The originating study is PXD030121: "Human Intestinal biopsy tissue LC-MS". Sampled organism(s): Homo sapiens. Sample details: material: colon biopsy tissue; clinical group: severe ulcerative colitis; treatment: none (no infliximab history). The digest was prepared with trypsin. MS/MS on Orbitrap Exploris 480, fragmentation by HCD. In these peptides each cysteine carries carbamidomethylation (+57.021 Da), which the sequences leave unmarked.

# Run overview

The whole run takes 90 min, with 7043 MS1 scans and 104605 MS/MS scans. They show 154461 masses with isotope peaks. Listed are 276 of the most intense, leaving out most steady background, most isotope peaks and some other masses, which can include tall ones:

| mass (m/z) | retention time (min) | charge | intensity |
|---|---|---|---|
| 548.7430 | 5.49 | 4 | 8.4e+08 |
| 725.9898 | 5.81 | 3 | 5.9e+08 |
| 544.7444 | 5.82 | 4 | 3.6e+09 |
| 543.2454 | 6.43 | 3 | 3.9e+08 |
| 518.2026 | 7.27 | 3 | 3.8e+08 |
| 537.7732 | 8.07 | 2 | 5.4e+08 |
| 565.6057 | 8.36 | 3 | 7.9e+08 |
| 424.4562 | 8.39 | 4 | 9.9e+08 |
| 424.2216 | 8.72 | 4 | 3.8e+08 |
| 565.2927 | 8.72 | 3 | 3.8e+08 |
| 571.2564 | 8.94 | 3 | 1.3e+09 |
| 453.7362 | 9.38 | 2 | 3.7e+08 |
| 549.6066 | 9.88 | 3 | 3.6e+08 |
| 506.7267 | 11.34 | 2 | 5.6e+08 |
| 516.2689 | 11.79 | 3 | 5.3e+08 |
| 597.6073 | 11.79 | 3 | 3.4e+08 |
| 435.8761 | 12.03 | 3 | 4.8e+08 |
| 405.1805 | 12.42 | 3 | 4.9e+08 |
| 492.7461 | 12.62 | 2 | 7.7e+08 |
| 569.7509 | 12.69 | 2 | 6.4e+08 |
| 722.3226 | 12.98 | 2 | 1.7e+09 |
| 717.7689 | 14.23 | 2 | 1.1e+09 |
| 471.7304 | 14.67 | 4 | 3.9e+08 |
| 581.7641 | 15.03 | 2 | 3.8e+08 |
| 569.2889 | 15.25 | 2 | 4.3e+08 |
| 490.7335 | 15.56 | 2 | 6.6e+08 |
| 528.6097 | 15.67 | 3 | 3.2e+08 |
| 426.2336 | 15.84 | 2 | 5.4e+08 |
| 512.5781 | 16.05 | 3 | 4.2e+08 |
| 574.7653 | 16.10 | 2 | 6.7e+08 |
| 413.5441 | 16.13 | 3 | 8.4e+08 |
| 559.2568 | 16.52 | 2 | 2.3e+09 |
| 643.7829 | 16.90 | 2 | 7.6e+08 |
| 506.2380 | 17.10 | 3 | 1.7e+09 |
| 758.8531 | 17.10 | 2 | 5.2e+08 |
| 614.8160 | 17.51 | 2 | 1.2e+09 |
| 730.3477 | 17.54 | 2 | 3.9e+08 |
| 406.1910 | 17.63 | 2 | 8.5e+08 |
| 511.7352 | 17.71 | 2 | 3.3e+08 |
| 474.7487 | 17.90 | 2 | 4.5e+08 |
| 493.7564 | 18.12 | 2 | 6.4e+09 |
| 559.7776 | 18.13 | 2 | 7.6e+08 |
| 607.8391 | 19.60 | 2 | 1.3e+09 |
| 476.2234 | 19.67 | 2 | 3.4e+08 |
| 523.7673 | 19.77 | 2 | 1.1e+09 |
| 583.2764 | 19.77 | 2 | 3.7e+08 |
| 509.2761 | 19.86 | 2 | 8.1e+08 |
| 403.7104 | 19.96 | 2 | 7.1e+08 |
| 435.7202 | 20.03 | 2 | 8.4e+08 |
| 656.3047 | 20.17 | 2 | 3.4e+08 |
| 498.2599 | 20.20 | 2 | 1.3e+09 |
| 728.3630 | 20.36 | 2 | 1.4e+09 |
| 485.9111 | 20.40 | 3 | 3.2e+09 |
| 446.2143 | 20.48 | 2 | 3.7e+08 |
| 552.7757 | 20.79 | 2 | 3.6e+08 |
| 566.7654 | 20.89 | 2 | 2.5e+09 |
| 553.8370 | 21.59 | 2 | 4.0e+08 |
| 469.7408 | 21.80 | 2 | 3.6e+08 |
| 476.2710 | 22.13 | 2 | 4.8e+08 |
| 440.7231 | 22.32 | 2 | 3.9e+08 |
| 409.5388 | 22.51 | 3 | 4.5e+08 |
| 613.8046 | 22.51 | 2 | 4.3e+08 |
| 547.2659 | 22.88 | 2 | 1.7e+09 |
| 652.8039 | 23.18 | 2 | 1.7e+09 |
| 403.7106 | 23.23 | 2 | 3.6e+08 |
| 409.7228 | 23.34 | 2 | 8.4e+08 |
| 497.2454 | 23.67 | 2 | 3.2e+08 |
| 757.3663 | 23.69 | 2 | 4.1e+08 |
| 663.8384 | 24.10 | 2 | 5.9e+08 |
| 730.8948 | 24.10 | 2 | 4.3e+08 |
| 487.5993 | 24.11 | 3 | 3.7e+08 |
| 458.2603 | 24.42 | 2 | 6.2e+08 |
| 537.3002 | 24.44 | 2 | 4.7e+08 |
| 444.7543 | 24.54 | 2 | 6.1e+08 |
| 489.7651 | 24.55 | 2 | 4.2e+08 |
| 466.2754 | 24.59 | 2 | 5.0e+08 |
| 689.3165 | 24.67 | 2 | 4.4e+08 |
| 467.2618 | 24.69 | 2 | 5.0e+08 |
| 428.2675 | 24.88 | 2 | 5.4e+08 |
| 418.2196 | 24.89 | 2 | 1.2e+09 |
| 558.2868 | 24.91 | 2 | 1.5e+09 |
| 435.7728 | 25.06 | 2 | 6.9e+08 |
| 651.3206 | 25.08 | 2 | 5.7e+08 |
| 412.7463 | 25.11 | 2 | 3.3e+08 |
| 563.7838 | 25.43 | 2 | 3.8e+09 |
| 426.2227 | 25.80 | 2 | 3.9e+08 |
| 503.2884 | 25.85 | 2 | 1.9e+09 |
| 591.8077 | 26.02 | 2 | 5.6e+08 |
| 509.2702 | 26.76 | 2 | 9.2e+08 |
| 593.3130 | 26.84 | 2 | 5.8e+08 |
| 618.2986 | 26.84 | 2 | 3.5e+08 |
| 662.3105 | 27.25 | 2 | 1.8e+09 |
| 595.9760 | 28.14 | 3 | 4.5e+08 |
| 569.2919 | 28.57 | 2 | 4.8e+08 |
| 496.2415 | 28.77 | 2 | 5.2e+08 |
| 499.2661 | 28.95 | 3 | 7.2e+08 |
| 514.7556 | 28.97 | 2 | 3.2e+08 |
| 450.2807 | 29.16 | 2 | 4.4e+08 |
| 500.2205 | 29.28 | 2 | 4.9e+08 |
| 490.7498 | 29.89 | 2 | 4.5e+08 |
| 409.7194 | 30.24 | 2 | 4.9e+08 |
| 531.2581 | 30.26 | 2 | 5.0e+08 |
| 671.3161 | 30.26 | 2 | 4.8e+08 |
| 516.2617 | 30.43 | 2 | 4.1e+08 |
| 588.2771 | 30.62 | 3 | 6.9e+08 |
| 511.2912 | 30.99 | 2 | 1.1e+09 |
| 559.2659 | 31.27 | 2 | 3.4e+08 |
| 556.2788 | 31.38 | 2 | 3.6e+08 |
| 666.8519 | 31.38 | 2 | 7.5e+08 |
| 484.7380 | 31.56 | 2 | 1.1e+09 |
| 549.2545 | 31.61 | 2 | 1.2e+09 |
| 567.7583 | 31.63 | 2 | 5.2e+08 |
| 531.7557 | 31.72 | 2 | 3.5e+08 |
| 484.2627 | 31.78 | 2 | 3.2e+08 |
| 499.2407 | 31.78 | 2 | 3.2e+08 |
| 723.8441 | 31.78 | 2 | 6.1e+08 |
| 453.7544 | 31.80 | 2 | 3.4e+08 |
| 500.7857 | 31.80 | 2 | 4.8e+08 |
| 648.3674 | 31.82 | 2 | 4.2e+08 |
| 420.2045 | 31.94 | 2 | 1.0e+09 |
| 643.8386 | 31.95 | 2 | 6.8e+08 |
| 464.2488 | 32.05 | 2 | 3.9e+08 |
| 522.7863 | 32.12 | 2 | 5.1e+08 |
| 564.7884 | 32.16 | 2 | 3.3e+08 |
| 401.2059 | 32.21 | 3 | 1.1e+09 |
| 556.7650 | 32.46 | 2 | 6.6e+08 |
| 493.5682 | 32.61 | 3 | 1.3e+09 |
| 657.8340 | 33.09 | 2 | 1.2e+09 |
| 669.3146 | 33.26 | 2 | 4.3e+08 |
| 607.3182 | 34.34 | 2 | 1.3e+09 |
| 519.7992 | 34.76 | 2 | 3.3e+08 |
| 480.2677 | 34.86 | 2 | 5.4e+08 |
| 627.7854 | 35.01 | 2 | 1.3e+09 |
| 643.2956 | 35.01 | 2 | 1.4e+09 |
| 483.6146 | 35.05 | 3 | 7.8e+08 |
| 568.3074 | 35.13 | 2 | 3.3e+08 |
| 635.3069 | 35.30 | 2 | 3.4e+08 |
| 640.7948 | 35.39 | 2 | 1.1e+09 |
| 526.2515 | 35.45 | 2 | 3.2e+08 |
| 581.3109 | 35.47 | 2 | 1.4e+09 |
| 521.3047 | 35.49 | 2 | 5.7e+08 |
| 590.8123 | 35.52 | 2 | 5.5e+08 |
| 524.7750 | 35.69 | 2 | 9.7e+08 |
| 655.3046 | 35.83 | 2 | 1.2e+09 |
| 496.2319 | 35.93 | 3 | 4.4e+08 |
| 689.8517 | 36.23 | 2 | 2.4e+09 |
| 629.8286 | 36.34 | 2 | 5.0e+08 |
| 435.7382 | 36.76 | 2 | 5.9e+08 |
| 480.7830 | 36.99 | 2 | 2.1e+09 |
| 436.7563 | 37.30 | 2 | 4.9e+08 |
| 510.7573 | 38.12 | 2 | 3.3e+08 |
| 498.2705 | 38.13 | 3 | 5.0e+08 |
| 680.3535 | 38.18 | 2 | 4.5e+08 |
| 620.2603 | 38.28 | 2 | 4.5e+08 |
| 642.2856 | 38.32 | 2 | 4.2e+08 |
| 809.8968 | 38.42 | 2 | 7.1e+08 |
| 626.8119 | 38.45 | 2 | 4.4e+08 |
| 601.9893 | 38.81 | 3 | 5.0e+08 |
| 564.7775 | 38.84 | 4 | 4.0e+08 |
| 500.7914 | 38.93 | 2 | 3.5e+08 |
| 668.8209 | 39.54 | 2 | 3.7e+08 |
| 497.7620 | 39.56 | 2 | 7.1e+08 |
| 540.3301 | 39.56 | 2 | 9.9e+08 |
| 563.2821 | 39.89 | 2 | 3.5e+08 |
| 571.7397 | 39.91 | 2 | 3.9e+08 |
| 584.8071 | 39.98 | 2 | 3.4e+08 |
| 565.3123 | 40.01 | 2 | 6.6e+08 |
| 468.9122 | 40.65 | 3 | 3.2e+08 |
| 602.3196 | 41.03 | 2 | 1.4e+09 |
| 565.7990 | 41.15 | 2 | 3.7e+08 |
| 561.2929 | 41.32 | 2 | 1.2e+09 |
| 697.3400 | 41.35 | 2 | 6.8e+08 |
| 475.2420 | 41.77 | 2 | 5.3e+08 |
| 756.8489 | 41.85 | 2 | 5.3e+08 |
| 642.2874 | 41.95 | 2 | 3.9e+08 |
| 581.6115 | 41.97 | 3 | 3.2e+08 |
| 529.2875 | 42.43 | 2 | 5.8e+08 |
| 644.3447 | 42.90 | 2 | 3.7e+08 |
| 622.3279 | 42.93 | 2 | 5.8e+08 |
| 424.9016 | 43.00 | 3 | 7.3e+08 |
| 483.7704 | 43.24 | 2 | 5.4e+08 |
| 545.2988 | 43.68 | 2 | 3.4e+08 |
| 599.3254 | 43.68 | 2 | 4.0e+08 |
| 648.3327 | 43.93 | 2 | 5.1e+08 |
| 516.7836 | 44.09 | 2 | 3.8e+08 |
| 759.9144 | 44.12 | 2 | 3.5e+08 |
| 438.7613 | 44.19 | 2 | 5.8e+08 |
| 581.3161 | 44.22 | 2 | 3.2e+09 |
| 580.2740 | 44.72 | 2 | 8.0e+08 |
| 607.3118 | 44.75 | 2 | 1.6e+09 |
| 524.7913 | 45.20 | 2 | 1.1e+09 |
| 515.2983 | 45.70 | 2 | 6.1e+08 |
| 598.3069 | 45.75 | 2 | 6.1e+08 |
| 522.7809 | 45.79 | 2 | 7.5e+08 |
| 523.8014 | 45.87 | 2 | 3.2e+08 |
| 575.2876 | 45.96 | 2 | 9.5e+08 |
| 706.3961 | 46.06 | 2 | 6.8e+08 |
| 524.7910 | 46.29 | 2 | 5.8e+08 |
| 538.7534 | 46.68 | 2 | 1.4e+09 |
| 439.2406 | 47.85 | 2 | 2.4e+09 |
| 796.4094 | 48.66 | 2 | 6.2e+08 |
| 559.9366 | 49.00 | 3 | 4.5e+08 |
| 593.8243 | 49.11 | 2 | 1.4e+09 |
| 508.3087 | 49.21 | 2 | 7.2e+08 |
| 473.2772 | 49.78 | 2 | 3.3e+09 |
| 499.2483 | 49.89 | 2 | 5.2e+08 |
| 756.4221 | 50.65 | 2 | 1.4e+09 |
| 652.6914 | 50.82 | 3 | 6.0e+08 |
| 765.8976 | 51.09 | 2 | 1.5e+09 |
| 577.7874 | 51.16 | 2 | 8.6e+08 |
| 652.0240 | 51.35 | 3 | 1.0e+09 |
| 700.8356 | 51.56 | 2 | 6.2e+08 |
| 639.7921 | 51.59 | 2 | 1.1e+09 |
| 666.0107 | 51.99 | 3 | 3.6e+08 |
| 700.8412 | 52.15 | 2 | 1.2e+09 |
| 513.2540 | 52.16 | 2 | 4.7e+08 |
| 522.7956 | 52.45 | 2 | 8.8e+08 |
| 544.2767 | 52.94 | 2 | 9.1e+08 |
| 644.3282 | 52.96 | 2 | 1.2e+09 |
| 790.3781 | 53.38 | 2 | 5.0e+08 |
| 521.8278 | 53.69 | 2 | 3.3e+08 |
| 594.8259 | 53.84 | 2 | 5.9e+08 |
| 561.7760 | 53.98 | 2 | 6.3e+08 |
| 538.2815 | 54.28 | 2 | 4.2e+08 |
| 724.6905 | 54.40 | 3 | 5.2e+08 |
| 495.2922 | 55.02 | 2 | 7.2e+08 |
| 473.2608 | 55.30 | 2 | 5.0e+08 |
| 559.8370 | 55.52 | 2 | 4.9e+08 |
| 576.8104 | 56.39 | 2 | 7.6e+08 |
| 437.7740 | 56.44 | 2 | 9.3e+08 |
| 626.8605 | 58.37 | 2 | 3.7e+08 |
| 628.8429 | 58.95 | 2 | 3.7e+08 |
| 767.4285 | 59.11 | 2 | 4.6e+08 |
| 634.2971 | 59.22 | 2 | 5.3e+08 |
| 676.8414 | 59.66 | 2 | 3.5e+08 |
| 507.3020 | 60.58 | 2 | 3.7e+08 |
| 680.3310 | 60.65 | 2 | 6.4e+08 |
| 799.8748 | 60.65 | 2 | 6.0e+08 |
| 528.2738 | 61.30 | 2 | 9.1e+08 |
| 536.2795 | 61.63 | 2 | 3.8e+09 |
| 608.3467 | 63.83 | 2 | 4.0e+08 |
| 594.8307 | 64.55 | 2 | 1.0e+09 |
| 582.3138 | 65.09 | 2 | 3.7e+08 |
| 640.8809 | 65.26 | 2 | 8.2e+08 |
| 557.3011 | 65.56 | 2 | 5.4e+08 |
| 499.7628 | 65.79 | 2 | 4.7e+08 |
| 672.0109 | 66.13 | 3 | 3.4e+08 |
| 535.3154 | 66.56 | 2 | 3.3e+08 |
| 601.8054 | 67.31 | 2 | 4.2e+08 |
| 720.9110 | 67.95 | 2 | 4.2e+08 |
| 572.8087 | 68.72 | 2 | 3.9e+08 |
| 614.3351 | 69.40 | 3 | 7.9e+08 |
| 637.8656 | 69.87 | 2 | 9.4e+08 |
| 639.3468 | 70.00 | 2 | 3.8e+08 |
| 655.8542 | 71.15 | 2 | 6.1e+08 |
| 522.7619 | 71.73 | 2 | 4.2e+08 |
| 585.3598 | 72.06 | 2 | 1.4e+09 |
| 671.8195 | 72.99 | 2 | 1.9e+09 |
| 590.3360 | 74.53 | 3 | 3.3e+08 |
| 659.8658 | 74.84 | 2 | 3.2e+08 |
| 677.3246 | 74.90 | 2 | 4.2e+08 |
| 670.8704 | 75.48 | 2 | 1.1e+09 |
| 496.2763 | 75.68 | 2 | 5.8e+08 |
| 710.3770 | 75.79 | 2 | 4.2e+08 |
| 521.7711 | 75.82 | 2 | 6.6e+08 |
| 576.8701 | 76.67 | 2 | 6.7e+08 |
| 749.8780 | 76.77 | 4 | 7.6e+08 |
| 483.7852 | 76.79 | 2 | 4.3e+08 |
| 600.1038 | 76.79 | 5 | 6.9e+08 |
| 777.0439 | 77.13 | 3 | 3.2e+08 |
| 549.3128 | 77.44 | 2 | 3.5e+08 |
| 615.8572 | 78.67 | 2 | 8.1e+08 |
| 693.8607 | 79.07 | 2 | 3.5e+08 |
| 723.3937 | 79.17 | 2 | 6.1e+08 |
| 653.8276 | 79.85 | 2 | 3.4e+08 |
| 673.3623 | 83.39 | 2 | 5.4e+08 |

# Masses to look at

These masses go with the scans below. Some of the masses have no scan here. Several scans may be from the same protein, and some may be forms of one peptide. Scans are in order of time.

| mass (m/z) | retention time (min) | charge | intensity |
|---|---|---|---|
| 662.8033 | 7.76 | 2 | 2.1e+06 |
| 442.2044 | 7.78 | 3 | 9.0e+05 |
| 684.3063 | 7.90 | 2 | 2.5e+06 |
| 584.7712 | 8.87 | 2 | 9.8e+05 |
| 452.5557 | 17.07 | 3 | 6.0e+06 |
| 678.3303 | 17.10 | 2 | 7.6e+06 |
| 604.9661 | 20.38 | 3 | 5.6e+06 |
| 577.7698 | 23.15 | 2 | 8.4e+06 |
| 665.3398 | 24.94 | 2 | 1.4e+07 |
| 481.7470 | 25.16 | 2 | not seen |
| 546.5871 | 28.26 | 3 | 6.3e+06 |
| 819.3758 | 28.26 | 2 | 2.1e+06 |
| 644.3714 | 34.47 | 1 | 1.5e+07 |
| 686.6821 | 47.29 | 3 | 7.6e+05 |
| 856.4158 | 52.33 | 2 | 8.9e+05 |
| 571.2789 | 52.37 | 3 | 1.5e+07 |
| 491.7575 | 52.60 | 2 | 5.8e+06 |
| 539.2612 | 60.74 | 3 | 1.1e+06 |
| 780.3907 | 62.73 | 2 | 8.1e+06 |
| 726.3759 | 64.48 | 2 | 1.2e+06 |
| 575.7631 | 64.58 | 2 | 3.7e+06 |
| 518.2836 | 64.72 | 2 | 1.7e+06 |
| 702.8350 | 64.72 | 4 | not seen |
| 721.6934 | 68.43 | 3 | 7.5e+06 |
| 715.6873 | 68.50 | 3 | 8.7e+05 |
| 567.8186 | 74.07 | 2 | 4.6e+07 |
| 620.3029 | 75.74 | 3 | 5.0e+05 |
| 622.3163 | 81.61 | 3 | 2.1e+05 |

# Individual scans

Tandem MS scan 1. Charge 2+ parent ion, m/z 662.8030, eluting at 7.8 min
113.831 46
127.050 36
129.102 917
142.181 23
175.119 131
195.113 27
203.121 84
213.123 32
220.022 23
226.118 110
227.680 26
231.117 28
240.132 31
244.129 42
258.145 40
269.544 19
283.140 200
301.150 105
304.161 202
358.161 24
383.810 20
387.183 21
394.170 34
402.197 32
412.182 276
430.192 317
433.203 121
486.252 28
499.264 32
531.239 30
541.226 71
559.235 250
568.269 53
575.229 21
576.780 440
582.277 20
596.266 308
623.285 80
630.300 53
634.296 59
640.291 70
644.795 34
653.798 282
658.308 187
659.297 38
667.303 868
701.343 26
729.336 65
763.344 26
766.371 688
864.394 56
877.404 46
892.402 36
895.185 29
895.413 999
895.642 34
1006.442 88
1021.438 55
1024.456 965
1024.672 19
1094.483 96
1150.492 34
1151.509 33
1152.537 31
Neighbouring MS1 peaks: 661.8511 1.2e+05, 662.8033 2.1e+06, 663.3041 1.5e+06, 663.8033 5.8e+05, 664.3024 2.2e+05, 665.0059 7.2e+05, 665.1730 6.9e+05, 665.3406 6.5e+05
Labelled peaks:
y1: 175.119
internal KE-H2O: 240.132
internal DK: 244.129
internal KE: 258.145
b3-H2O: 283.140
b3: 301.150
y2: 304.161
internal EEV: 358.161
a4: 402.197
b4-H2O: 412.182
b4: 430.192
y3: 433.203
internal KEEV: 486.252
a5: 531.239
b5-H2O: 541.226
b5: 559.235
y9-NH3^2: 568.269
y9^2: 576.780
y4: 596.266
y10^2: 634.296
b6-H2O: 640.291
parent-H2O^2: 653.798
b6: 658.308
y5: 667.303
a7: 701.343
b7: 729.336
y6: 766.371
y7-H2O: 877.404
b8: 892.402
y7: 895.413
y8-H2O: 1006.442
b9: 1021.438
y8: 1024.456
b10: 1150.492
Peptide: GDKEEVAYEER
Conf.: almost certain
Protein: Heme-binding protein 1 (HEBP1, Q9NRV9)

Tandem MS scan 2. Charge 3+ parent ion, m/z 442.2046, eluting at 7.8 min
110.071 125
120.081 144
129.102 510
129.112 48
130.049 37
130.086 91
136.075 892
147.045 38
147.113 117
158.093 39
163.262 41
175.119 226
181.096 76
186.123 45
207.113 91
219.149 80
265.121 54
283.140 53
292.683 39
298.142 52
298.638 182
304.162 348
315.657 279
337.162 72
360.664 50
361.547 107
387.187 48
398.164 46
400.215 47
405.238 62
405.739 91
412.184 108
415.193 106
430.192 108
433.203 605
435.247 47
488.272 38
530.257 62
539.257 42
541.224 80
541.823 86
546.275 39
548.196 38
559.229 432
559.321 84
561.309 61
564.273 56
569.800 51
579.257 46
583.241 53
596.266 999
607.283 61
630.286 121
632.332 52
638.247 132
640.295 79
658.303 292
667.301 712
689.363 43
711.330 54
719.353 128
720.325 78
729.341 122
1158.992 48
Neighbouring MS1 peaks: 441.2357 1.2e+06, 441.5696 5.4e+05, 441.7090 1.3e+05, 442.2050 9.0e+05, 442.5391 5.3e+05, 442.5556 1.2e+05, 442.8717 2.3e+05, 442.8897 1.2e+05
The same neutral mass as scan 1, in a different charge state and at about the same time. Recurring here: that scan's b5, b6, b7, y1, y2, y3, y4 and y5.
Labelled peaks:
imm(R): 129.112
imm(Y): 136.075
y1-NH3: 158.093
y1: 175.119
b3-H2O: 283.140
y4^2: 298.638
y2: 304.162
internal KEE: 387.187
b4-H2O: 412.184
y3-H2O: 415.193
b4: 430.192
y3: 433.203
b5-H2O: 541.224
b5: 559.229
y4: 596.266
b6-H2O: 640.295
b6: 658.303
y5: 667.301
b7-H2O: 711.330
b7: 729.341
Peptide: GDKEEVAYEER
Conf.: almost certain
Protein: Heme-binding protein 1 (HEBP1, Q9NRV9)

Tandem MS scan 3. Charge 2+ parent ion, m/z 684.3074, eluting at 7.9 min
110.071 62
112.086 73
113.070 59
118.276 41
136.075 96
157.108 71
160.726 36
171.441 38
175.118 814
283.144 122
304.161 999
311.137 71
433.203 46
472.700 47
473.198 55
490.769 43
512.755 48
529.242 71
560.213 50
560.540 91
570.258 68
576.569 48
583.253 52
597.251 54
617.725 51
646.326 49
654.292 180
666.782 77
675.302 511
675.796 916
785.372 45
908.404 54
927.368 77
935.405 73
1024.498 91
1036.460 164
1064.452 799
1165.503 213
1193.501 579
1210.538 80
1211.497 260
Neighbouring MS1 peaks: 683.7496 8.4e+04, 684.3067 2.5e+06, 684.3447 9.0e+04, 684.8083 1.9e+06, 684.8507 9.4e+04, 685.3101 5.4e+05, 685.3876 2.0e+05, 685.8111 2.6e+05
Labelled peaks: nothing assigned
Peptide: none found

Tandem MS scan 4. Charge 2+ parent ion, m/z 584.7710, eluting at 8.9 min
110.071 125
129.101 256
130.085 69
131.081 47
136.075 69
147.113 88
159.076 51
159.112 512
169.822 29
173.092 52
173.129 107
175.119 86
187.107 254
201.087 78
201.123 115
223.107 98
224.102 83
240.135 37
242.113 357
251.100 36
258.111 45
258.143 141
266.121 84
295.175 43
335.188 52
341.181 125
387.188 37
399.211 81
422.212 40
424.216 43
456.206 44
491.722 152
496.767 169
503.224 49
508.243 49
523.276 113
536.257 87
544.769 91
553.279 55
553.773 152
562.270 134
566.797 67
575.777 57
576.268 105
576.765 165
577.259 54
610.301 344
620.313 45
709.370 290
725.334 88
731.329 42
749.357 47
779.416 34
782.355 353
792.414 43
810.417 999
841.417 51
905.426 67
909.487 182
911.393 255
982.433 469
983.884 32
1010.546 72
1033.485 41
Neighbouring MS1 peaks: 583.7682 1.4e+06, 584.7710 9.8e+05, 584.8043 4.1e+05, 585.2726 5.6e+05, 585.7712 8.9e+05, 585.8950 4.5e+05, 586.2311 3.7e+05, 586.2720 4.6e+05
Labelled peaks:
imm(H): 110.071
imm(Y): 136.075
a2: 159.112
y1: 175.119
b2: 187.107
b3-H2O: 240.135
b3: 258.143
b4: 387.188
y3: 399.211
y7^2: 456.206
y8^2: 491.722
y4: 562.270
parent-H2O^2: 575.777
parent-NH3^2: 576.268
y5: 725.334
y6: 782.355
y7: 911.393
y8: 982.433
Peptide: SVAEGYYSHR
Conf.: almost certain
Protein: Caspase-6 (CASP6, P55212)

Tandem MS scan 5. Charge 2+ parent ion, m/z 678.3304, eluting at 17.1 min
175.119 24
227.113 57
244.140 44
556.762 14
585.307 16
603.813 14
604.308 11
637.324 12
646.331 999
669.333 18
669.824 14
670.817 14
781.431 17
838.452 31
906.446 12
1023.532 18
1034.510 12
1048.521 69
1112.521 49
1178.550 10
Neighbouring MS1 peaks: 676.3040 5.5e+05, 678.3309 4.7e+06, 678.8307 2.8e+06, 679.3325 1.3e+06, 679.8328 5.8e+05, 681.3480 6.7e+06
Labelled peaks:
y1: 175.119
b2-NH3: 227.113
b2: 244.140
y9^2: 556.762
parent-CH4SO^2: 646.331
parent-NH3^2: 669.824
b8: 906.446
b9: 1034.510
y9-CH4SO: 1048.521
y9: 1112.521
Peptide: SRPYMASLQM[Oxidation]R
Conf.: highly likely
Protein: Myeloblastin (PRTN3, P24158)

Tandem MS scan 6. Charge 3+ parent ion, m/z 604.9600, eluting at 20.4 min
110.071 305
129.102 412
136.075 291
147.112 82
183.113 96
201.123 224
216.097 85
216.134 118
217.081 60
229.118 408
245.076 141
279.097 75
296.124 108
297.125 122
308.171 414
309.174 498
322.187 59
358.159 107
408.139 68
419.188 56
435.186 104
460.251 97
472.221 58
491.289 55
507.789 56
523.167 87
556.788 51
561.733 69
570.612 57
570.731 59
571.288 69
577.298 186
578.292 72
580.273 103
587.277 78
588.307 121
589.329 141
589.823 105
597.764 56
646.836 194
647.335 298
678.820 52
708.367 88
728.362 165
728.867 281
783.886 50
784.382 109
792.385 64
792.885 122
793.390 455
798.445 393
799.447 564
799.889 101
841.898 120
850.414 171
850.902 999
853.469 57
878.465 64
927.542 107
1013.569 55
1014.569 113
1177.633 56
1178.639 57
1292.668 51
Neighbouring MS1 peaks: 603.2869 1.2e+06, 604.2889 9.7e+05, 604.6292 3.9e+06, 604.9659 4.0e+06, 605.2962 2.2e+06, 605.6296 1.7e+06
Labelled peaks:
y1-H2O: 129.102
imm(Y): 136.075
y1: 147.112
a2: 201.123
b2: 229.118
b3: 358.159
y4: 460.251
y9^2: 507.789
y10^2: 589.329
y11^2: 646.836
y11^2 M+1: 647.335
y12^2: 728.362
y12^2 M+1: 728.867
y13-H2O^2: 783.886
y13-NH3^2: 784.382
y13^2: 792.885
y7: 799.447
y14-NH3^2: 841.898
y14^2: 850.414
y8: 927.542
y9: 1014.569
y10: 1177.633
y10 M+1: 1178.639
y11: 1292.668
Peptide: IDEYDYSKPIQ[Deamidated]GQQK
Conf.: about even
Protein: Succinate dehydrogenase [ubiquinone] flavoprotein subunit, mitochondrial (SDHA, P31040), if the peptide is right

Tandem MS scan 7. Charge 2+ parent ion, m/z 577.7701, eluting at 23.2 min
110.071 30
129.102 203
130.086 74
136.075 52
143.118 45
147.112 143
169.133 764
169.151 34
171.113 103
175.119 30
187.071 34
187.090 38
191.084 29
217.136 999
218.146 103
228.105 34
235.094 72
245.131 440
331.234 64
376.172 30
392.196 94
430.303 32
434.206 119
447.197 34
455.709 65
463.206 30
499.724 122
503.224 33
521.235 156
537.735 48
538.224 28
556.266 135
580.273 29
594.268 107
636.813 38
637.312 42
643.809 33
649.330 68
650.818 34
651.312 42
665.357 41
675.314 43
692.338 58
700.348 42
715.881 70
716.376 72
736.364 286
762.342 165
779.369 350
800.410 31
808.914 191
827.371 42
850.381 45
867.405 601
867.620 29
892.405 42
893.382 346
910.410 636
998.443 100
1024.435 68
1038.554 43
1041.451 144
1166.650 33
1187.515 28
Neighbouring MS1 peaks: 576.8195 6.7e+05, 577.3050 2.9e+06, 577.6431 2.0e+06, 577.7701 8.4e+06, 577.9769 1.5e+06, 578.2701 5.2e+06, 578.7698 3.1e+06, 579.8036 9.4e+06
Labelled peaks:
y1-H2O: 129.102
y1-NH3: 130.086
y1: 147.112
a2: 217.136
b2: 245.131
b3: 376.172
y3: 392.196
y7-NH3^2: 447.197
y7^2: 455.709
b4: 463.206
y4-H2O: 503.224
y4: 521.235
y5-NH3: 675.314
y5: 692.338
y6-NH3: 762.342
y6: 779.369
y7-H2O: 892.405
y7-NH3: 893.382
y7: 910.410
y8: 1041.451
Peptide: LMMSK[Carbamyl]ENMK
Conf.: highly likely
Protein: Ubiquitin-conjugating enzyme E2 variant 2 (UBE2V2, Q15819) (or a close relative)

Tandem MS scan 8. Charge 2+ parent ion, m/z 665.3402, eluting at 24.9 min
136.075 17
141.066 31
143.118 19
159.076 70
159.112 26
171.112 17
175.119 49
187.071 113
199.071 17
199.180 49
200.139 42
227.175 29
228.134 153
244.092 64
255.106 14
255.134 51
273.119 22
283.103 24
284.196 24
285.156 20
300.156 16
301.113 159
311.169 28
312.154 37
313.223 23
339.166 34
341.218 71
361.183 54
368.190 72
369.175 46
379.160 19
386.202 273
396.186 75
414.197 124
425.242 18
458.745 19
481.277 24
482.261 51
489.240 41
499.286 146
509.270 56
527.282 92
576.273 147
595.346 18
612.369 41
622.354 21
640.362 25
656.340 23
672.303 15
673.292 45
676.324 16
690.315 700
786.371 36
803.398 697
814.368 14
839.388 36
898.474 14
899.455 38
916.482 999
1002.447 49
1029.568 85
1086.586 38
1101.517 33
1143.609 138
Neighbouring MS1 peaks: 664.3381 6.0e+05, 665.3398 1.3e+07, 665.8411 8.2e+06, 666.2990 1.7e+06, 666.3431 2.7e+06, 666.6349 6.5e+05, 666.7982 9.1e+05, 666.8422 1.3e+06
Labelled peaks:
internal GI-CO: 143.118
a2: 159.076
internal GI: 171.112
y1: 175.119
b2: 187.071
internal IL-CO: 199.180
internal IL: 227.175
b3: 244.092
a4: 273.119
b4-H2O: 283.103
internal GIL: 284.196
b4: 301.113
internal LIN: 341.218
y3: 361.183
a5: 386.202
b5-H2O: 396.186
b5: 414.197
y8^2: 458.745
y4: 489.240
a6: 499.286
b6-H2O: 509.270
b6: 527.282
y5: 576.273
a7: 612.369
b7-H2O: 622.354
b7: 640.362
parent-H2O^2: 656.340
y6-H2O: 672.303
y6-NH3: 673.292
y6: 690.315
y7-NH3: 786.371
y7: 803.398
y8-H2O: 898.474
y8-NH3: 899.455
y8: 916.482
y9: 1029.568
y10: 1086.586
y11: 1143.609
Peptide: GEGGILINSQGER
Conf.: almost certain
Protein: Succinate dehydrogenase [ubiquinone] flavoprotein subunit, mitochondrial (SDHA, P31040)
Likely co-fragmented peptide: INVYYNEATGGK, charge 2, m/z 664.83; its peaks: b2 228.134, y7 676.324, y8 839.388, y9 1002.447, y10 1101.517

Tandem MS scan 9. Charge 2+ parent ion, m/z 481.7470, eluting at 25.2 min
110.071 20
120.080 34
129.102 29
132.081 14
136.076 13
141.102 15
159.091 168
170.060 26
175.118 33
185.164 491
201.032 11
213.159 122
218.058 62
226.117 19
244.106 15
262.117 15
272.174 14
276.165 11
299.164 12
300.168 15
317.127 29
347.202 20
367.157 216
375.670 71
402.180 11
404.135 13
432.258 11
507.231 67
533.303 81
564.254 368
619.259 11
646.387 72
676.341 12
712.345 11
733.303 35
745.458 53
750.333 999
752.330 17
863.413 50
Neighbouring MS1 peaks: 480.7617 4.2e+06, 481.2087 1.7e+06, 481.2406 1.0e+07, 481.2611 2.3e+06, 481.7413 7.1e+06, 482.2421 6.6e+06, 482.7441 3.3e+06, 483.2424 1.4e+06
Labelled peaks:
imm(W): 159.091
y1: 175.118
a2: 185.164
b2: 213.159
internal GC: 218.058
internal WG: 244.106
internal IW-CO: 272.174
y2: 276.165
internal IW: 300.168
y3: 347.202
y6-NH3^2: 367.157
y6^2: 375.670
internal WGC: 404.135
y4: 507.231
y5: 564.254
y6-NH3: 733.303
y6: 750.333
y7: 863.413
Peptide: VIWGCATR
Conf.: almost certain
Protein: Myeloblastin (PRTN3, P24158)

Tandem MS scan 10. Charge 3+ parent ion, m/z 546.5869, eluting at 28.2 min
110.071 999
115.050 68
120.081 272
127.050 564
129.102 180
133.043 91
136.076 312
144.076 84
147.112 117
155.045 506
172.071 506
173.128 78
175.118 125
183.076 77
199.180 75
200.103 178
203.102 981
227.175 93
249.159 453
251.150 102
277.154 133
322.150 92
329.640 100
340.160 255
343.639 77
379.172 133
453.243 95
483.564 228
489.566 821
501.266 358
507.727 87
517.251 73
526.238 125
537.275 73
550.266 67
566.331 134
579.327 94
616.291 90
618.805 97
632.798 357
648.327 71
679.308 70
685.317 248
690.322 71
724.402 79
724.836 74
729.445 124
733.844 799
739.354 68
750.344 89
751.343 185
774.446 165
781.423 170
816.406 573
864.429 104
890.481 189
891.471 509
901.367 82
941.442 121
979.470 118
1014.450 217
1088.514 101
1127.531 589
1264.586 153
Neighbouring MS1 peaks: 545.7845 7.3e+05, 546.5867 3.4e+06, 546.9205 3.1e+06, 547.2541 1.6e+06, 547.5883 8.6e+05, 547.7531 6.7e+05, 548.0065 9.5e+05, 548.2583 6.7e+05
Labelled peaks:
imm(H): 110.071
imm(F): 120.081
imm(C(cam)): 133.043
a2: 144.076
b2-NH3: 155.045
b2: 172.071
y2: 203.102
y3-H2O: 322.150
y3: 340.160
internal PGSH: 379.172
y4: 453.243
y14^3: 489.566
internal PGSHF: 526.238
y5: 566.331
y13^2: 685.317
y7: 724.402
y14-H2O^2: 724.836
y14^2: 733.844
y8: 781.423
y9: 941.442
y10: 1088.514
Peptide: GNPGSHFCGGTLIHPS
Conf.: almost certain
Protein: Myeloblastin (PRTN3, P24158)

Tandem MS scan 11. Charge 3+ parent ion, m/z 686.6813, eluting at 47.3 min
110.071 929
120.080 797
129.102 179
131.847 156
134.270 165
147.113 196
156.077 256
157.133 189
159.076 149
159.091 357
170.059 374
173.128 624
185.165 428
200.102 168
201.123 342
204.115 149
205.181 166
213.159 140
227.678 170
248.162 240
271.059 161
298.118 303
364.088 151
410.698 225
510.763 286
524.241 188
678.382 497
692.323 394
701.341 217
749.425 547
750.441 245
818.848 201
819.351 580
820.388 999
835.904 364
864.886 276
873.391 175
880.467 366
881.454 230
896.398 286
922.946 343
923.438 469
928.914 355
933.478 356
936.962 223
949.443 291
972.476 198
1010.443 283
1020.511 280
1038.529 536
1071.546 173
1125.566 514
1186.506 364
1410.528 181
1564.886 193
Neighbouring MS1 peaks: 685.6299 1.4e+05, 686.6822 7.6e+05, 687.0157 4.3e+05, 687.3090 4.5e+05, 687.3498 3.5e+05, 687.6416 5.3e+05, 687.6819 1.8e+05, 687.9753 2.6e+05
Labelled peaks:
imm(H): 110.071
y1-H2O: 129.102
y1: 147.113
y2: 248.162
b8^2: 410.698
b10^2: 510.763
y6: 678.382
b7: 692.323
y7: 749.425
b8: 820.388
y8: 880.467
b9: 933.478
b10: 1020.511
y10: 1038.529
y11: 1125.566
Peptide: LPHSGEAQLSGTMAMTVVTK
Conf.: highly likely
Protein: Phosphofurin acidic cluster sorting protein 1 (PACS1, Q6VY07)

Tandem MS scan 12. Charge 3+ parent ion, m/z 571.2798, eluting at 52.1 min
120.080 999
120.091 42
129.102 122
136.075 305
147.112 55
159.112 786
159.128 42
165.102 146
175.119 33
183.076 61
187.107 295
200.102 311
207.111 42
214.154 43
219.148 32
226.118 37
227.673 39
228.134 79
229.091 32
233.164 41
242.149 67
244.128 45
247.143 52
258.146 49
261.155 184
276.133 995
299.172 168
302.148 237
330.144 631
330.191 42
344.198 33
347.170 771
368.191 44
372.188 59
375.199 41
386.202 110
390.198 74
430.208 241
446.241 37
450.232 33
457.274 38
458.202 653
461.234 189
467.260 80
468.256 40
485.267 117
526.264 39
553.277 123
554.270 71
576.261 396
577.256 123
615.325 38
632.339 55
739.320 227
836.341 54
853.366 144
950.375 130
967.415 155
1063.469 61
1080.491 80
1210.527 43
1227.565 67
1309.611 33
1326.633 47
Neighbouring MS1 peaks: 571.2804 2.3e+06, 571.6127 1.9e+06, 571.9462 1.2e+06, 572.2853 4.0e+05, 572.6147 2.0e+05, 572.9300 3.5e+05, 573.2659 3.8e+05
Labelled peaks:
imm(F): 120.080
y1-H2O: 129.102
imm(Y): 136.075
y1: 147.112
a2: 159.112
b2: 187.107
internal AQ: 200.102
internal VF-CO: 219.148
internal QV: 228.134
internal NN: 229.091
y2-NH3: 244.128
internal VF: 247.143
b3: 258.146
y2: 261.155
internal VAQ: 299.172
b4-H2O: 368.191
y3-H2O: 372.188
internal QVF: 375.199
b4: 386.202
y3: 390.198
internal AQVF: 446.241
a5: 457.274
y4: 461.234
b5-H2O: 467.260
b5: 485.267
y5: 576.261
b6: 632.339
y6: 739.320
y7-NH3: 836.341
y7: 853.366
y8-NH3: 950.375
y8: 967.415
y9-NH3: 1063.469
y9: 1080.491
y10-NH3: 1210.527
y10: 1227.565
y11-NH3: 1309.611
y11: 1326.633
Peptide: SVAQVFLNNYDAENK
Conf.: almost certain
Protein: Myeloblastin (PRTN3, P24158)

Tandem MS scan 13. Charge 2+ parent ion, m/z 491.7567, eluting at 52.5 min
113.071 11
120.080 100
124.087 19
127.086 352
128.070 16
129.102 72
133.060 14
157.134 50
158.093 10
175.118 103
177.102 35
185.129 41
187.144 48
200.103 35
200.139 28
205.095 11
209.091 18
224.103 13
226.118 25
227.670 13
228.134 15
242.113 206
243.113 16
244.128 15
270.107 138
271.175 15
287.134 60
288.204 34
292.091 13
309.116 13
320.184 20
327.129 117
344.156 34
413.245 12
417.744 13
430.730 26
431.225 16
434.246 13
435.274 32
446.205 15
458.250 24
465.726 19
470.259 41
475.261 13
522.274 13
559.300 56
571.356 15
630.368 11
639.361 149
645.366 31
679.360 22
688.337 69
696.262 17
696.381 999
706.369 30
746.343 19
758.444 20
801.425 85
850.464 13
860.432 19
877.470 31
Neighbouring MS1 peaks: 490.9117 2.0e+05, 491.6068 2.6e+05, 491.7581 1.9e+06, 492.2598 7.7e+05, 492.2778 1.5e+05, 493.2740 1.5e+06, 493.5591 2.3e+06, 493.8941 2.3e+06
Labelled peaks:
imm(F): 120.080
y1-NH3: 158.093
y1: 175.118
internal GF-CO: 177.102
internal GF: 205.095
b2-NH3: 270.107
y2-NH3: 271.175
b2: 287.134
y2: 288.204
y5^2: 320.184
b3-NH3: 327.129
b3: 344.156
y7^2: 434.246
y3: 435.274
y4-NH3: 475.261
y5: 639.361
y6-NH3: 679.360
y6: 696.381
y7-NH3: 850.464
Peptide: DK[Carbamyl]GFGFIR
Conf.: highly likely
Protein: Non-POU domain-containing octamer-binding protein (NONO, Q15233)

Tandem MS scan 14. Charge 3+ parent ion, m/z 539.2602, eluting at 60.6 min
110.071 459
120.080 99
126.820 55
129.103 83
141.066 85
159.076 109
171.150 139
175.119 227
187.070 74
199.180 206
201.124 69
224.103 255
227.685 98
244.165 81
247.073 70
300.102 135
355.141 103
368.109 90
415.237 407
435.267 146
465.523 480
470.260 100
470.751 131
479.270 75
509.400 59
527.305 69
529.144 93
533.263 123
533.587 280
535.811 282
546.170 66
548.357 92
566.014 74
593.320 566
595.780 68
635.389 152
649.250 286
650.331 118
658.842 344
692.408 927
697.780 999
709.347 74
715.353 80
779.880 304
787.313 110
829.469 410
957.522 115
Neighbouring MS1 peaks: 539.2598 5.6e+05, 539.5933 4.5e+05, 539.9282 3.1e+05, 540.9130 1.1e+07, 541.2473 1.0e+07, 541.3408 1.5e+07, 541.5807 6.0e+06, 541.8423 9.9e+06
Labelled peaks:
imm(H): 110.071
imm(F): 120.080
a2: 141.066
y1: 175.119
internal SL: 201.124
internal MD: 247.073
b3: 300.102
y7^2: 415.237
y3: 435.267
y8-H2O^2: 470.260
y8-NH3^2: 470.751
y8^2: 479.270
parent-H2O^3: 533.263
parent-NH3^3: 533.587
y9^2: 535.811
b5: 546.170
y4: 548.357
y10^2: 593.320
y5: 635.389
y11-NH3^2: 650.331
y11^2: 658.842
y6: 692.408
y12-H2O^2: 715.353
y13^2: 779.880
b7: 787.313
y7: 829.469
y8: 957.522
Peptide: GE[Dehydrated]MMDLQHGSLFLR
Conf.: about even
Protein: L-lactate dehydrogenase A chain (LDHA, P00338), if the peptide is right

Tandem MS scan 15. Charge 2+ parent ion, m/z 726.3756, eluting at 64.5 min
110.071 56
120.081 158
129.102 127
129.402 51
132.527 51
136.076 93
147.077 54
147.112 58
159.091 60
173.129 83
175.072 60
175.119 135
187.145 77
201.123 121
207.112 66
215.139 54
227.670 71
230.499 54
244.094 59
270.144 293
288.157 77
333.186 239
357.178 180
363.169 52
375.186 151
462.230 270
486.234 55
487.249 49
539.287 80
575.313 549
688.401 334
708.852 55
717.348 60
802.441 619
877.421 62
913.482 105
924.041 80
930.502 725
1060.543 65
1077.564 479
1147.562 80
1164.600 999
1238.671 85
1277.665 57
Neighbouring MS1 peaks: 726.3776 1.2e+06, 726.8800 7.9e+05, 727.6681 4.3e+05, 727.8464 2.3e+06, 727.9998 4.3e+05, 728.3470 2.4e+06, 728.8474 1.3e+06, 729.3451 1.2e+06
Labelled peaks:
imm(F): 120.081
a2: 147.077
internal SI-CO: 173.129
b2: 175.072
y1: 175.119
internal SI: 201.123
b3-H2O: 270.144
b3: 288.157
y3: 333.186
b4-H2O: 357.178
b4: 375.186
y4: 462.230
y9^2: 539.287
y5: 575.313
y6: 688.401
y7: 802.441
y8-NH3: 913.482
y8: 930.502
y9-NH3: 1060.543
y9: 1077.564
y10-NH3: 1147.562
y10: 1164.600
y11: 1277.665
Peptide: SSISFQNIIEGTR
Conf.: almost certain
Protein: Interleukin-1 receptor-associated kinase 3 (IRAK3, Q9Y616)

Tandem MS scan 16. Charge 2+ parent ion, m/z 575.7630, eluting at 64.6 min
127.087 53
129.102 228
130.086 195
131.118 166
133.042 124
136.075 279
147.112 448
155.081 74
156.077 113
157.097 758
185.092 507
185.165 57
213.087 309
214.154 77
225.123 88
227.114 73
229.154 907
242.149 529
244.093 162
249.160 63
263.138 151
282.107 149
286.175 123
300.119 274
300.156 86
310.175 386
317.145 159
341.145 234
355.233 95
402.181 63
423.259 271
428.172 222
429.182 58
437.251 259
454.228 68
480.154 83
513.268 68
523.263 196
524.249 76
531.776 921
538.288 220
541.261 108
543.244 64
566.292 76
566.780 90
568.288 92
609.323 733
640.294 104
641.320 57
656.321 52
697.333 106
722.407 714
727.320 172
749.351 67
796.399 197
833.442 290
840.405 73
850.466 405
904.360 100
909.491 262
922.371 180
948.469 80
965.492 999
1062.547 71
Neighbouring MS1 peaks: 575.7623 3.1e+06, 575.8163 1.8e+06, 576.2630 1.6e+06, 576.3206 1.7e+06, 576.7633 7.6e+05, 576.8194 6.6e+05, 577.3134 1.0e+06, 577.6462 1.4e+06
Labelled peaks:
imm(C(cam)): 133.042
a3: 214.154
y2: 229.154
b3: 242.149
y3: 286.175
b4: 402.181
y8: 749.351
b10-H2O: 904.360
b10: 922.371
Peptide: AGICFGDSGGPL
Conf.: more likely than not
Protein: Myeloblastin (PRTN3, P24158), if the peptide is right

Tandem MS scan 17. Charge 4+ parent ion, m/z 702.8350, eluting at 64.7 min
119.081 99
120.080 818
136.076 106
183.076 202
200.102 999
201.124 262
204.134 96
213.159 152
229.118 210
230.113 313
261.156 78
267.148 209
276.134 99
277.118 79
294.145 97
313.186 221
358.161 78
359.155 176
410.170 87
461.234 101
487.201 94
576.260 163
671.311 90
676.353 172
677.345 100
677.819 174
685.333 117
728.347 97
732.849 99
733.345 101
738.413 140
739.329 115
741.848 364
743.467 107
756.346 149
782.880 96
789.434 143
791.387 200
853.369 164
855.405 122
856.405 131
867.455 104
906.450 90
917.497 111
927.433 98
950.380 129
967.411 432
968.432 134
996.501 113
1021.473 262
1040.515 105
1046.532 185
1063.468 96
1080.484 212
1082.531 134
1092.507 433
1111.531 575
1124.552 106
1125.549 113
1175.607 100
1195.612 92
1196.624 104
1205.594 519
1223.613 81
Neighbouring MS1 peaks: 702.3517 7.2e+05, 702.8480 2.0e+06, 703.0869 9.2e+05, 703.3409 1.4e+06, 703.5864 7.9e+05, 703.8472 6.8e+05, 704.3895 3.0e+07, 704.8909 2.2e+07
Relative to scan 12, this peptide measures about 1096.49 Da heavier. Shared peaks include that scan's y2, y4, y5, y6, y7, y8 and y9.
Labelled peaks:
imm(F): 120.080
imm(Y): 136.076
b2: 230.113
y2: 261.156
b3: 359.155
y4: 461.234
y5: 576.260
b12^2: 677.819
b13-H2O^2: 732.849
b13-NH3^2: 733.345
y6: 739.329
b13^2: 741.848
b14-NH3^2: 782.880
b14^2: 791.387
y7: 853.369
y15^2: 856.405
y8-NH3: 950.380
y8: 967.411
y9-NH3: 1063.468
y9: 1080.484
Peptide: TQEPTQQHFSVAQVFLNNYDAENK
Conf.: almost certain
Protein: Myeloblastin (PRTN3, P24158)
Likely co-fragmented peptide: FFDEESYSLLR, charge 2, m/z 703.34; its peaks: b3 410.170, y6 738.413, y7 867.455, y8 996.501, y9 1111.531

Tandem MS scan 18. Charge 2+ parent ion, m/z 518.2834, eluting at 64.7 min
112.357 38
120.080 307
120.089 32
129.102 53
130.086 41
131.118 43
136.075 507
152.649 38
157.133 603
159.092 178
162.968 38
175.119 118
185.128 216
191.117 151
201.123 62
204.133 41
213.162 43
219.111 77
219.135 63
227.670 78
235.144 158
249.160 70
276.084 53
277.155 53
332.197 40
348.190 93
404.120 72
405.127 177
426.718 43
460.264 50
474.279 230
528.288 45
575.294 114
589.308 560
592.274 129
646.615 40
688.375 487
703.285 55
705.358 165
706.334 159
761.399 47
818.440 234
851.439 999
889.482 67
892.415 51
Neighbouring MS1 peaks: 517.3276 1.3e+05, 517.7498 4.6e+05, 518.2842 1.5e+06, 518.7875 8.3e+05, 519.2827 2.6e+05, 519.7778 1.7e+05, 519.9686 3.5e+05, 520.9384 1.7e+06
Labelled peaks:
imm(Y): 136.075
a2: 157.133
imm(W): 159.092
y1: 175.119
b2: 185.128
internal LY-CO: 249.160
internal LY: 277.155
b3: 348.190
y3: 474.279
y4: 589.308
y5: 688.375
y6: 851.439
Peptide: ALYVDWIR
Conf.: almost certain
Protein: Myeloblastin (PRTN3, P24158)

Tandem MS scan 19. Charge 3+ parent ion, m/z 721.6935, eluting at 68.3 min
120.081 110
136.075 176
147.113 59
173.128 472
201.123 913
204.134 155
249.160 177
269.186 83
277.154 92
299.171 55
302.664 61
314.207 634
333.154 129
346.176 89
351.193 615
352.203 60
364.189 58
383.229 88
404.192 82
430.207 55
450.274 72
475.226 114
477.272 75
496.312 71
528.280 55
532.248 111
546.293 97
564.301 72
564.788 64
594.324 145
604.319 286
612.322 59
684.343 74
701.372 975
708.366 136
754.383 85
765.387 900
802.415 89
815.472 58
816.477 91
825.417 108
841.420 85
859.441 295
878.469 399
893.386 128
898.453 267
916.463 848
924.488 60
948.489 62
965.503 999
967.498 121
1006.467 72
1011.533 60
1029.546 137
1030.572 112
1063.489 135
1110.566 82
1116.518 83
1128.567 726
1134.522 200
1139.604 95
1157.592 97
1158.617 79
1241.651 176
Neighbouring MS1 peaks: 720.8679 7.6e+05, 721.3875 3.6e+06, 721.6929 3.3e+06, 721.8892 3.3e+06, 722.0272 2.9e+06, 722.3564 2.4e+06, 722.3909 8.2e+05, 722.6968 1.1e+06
Labelled peaks:
imm(F): 120.081
internal GIGA: 299.171
y5^2: 302.664
b3: 333.154
y6^2: 351.193
b4: 404.192
internal PAFN: 430.207
b5: 475.226
y5: 604.319
y6-NH3: 684.343
y6: 701.372
y7: 802.415
y8-H2O: 841.420
y8: 859.441
b9: 893.386
y9-H2O: 898.453
y9: 916.463
b10: 1006.467
y10-H2O: 1011.533
y10: 1029.546
b11: 1063.489
b12-H2O: 1116.518
b12: 1134.522
y12-H2O: 1139.604
y12: 1157.592
Peptide: FGQAATMEGIGAIGGTPPAFNR
Conf.: almost certain
Protein: Non-POU domain-containing octamer-binding protein (NONO, Q15233)

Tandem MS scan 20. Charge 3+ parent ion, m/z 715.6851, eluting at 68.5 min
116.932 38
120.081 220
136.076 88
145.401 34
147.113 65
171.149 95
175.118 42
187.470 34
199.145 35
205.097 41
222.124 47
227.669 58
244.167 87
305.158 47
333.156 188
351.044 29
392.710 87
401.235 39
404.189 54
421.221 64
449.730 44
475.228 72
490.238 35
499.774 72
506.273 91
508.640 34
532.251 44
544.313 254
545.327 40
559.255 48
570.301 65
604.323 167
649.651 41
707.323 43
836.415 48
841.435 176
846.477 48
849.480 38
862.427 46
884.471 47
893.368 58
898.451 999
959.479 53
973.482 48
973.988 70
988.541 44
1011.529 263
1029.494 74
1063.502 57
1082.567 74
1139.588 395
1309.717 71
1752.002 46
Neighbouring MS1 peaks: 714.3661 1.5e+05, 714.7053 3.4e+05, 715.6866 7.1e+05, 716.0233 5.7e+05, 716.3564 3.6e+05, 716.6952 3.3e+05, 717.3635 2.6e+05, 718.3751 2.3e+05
Relative to scan 19, the neutral mass is about 18.03 Da lighter. Shared peaks include that scan's b3, b4, b5, b9, b11 and y5. Shifted by that mass: scan 19's y8 to 841.435, y9 to 898.451, y10 to 1011.529, y12 to 1139.588.
Labelled peaks:
imm(F): 120.081
y1: 175.118
b2: 205.097
a3: 305.158
b3: 333.156
y7^2: 392.710
b4: 404.189
y8^2: 421.221
y9^2: 449.730
b5: 475.228
y4-NH3: 490.238
y10^2: 506.273
b6-NH3: 559.255
y12^2: 570.301
y5: 604.323
b7: 707.323
y8: 841.435
y18-H2O^2: 862.427
b9: 893.368
y9: 898.451
y10: 1011.529
b11: 1063.502
y11: 1082.567
y12: 1139.588
y14: 1309.717
Peptide: FGQAATMEGIGAIGGT[Dehydrated]PPAFNR
Conf.: highly likely
Protein: Non-POU domain-containing octamer-binding protein (NONO, Q15233)

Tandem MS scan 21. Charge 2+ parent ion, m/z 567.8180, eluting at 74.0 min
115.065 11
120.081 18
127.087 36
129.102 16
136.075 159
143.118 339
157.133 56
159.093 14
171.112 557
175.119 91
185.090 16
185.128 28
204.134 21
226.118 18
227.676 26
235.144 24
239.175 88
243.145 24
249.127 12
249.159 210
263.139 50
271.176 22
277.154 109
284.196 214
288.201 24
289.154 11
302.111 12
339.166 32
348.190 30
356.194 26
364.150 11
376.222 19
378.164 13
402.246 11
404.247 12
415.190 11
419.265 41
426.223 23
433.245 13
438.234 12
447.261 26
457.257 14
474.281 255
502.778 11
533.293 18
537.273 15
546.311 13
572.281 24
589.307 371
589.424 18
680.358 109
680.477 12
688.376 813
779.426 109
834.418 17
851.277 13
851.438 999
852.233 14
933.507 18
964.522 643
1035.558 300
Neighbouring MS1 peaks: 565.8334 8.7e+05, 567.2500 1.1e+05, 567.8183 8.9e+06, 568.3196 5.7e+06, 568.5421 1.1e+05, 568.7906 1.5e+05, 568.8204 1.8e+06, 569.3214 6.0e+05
Compared with scan 18, this peptide measures about 99.07 Da heavier. The peaks in common include that scan's y1, y3, y4, y5 and y6. Moved by the same mass: that scan's b2 to 284.196 (b3 here), b3 to 447.261 (b4 here).
Labelled peaks:
imm(Y): 136.075
a2: 143.118
internal AL-CO: 157.133
imm(W): 159.093
b2: 171.112
y1: 175.119
internal AL: 185.128
internal YV-CO: 235.144
internal LY-CO: 249.159
internal YV: 263.139
y2-NH3: 271.176
internal LY: 277.154
b3: 284.196
y2: 288.201
internal DW: 302.111
internal ALY: 348.190
internal LYV: 376.222
internal YVD: 378.164
a4: 419.265
y6^2: 426.223
b4: 447.261
y3-NH3: 457.257
y3: 474.281
y4-NH3: 572.281
y4: 589.307
y5: 688.376
y6-NH3: 834.418
y6: 851.438
y7: 964.522
y8: 1035.558
Peptide: VALYVDWIR
Conf.: almost certain
Protein: Myeloblastin (PRTN3, P24158)

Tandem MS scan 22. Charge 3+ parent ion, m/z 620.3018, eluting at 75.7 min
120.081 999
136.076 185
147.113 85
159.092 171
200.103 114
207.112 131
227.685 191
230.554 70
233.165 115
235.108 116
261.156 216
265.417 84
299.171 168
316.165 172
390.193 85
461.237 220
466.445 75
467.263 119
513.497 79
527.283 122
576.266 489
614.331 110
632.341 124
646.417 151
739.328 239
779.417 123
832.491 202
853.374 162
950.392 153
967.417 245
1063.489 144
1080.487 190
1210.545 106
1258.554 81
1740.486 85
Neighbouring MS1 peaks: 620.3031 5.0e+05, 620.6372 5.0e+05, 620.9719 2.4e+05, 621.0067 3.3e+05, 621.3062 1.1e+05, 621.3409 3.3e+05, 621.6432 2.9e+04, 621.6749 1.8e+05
Against scan 12, this peptide measures about 147.07 Da heavier. The peaks in common include that scan's y2, y3, y4, y5, y6, y7, y8 and y9. Moved by the same mass: scan 12's b5 to 632.341 (b6 here), b6 to 779.417 (b7 here).
Labelled peaks:
imm(F): 120.081
imm(Y): 136.076
y1: 147.113
internal AQ: 200.103
a2: 207.112
b2: 235.108
y2: 261.156
internal VAQ: 299.171
b3-H2O: 316.165
y3: 390.193
y4: 461.237
y5: 576.266
b6-H2O: 614.331
b6: 632.341
y6: 739.328
b7: 779.417
y7: 853.374
y8-NH3: 950.392
y8: 967.417
y9-NH3: 1063.489
y9: 1080.487
y10-NH3: 1210.545
Peptide: FSVAQVFLNNYDAENK
Conf.: almost certain
Protein: Myeloblastin (PRTN3, P24158)

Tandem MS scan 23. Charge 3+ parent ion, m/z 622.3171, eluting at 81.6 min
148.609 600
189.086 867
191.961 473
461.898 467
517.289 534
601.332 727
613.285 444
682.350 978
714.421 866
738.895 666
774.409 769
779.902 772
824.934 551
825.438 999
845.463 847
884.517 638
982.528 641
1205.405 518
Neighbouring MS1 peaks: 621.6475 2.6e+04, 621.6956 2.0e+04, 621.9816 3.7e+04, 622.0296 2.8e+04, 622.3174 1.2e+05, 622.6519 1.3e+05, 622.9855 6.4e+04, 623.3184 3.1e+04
Labelled peaks:
a2: 189.086
y6: 601.332
y12^2: 682.350
y7: 714.421
y13^2: 738.895
y14^2: 774.409
y15^2: 824.934
y15^2 M+1: 825.438
y8: 845.463
y9: 982.528
Peptide: DTTALSFFHMLNGAALR
Conf.: almost certain
Protein: Leucine-rich PPR motif-containing protein, mitochondrial (LRPPRC, P42704)

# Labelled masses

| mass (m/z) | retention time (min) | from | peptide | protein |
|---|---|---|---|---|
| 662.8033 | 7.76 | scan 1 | GDKEEVAYEER | HEBP1 |
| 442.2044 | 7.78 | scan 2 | GDKEEVAYEER | HEBP1 |
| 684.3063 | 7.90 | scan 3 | unassigned | - |
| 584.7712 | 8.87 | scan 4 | SVAEGYYSHR | CASP6 |
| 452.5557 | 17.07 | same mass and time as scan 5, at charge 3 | SRPYMASLQM[Oxidation]R | PRTN3 |
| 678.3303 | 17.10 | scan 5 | SRPYMASLQM[Oxidation]R | PRTN3 |
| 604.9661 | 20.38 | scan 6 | IDEYDYSKPIQ[Deamidated]GQQK (uncertain) | SDHA, if the peptide is right |
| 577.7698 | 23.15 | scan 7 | LMMSK[Carbamyl]ENMK | UBE2V2 (or a close relative) |
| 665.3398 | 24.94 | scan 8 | GEGGILINSQGER | SDHA |
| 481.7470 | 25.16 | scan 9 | VIWGCATR | PRTN3 |
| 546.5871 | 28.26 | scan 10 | GNPGSHFCGGTLIHPS | PRTN3 |
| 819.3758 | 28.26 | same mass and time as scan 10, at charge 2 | GNPGSHFCGGTLIHPS | PRTN3 |
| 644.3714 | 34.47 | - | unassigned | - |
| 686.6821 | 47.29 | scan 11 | LPHSGEAQLSGTMAMTVVTK | PACS1 |
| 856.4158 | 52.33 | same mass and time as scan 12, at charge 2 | SVAQVFLNNYDAENK | PRTN3 |
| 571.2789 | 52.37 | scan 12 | SVAQVFLNNYDAENK | PRTN3 |
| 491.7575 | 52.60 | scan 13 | DK[Carbamyl]GFGFIR | NONO |
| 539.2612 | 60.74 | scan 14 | GE[Dehydrated]MMDLQHGSLFLR (uncertain) | LDHA, if the peptide is right |
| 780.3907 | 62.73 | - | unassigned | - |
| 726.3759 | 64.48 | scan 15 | SSISFQNIIEGTR | IRAK3 |
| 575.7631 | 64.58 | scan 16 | AGICFGDSGGPL (uncertain) | PRTN3, if the peptide is right |
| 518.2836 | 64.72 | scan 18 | ALYVDWIR | PRTN3 |
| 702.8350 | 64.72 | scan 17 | TQEPTQQHFSVAQVFLNNYDAENK | PRTN3 |
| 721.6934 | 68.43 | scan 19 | FGQAATMEGIGAIGGTPPAFNR | NONO |
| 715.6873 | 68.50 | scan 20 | FGQAATMEGIGAIGGT[Dehydrated]PPAFNR | NONO |
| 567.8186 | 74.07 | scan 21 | VALYVDWIR | PRTN3 |
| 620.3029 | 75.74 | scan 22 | FSVAQVFLNNYDAENK | PRTN3 |
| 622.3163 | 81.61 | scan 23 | DTTALSFFHMLNGAALR | LRPPRC |

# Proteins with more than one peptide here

- Scans 5, 9, 10, 12, 17, 18, 21 and 22: 8 peptides of Myeloblastin (PRTN3, P24158). These scans cover residues 38-64, 92-115, 220-227 and 236-244 of its 256 residues. Scan 16 may belong here too.
- Scans 13, 19 and 20: 2 peptides of Non-POU domain-containing octamer-binding protein (NONO, Q15233). These scans cover residues 108-115 and 435-456 of its 471 residues.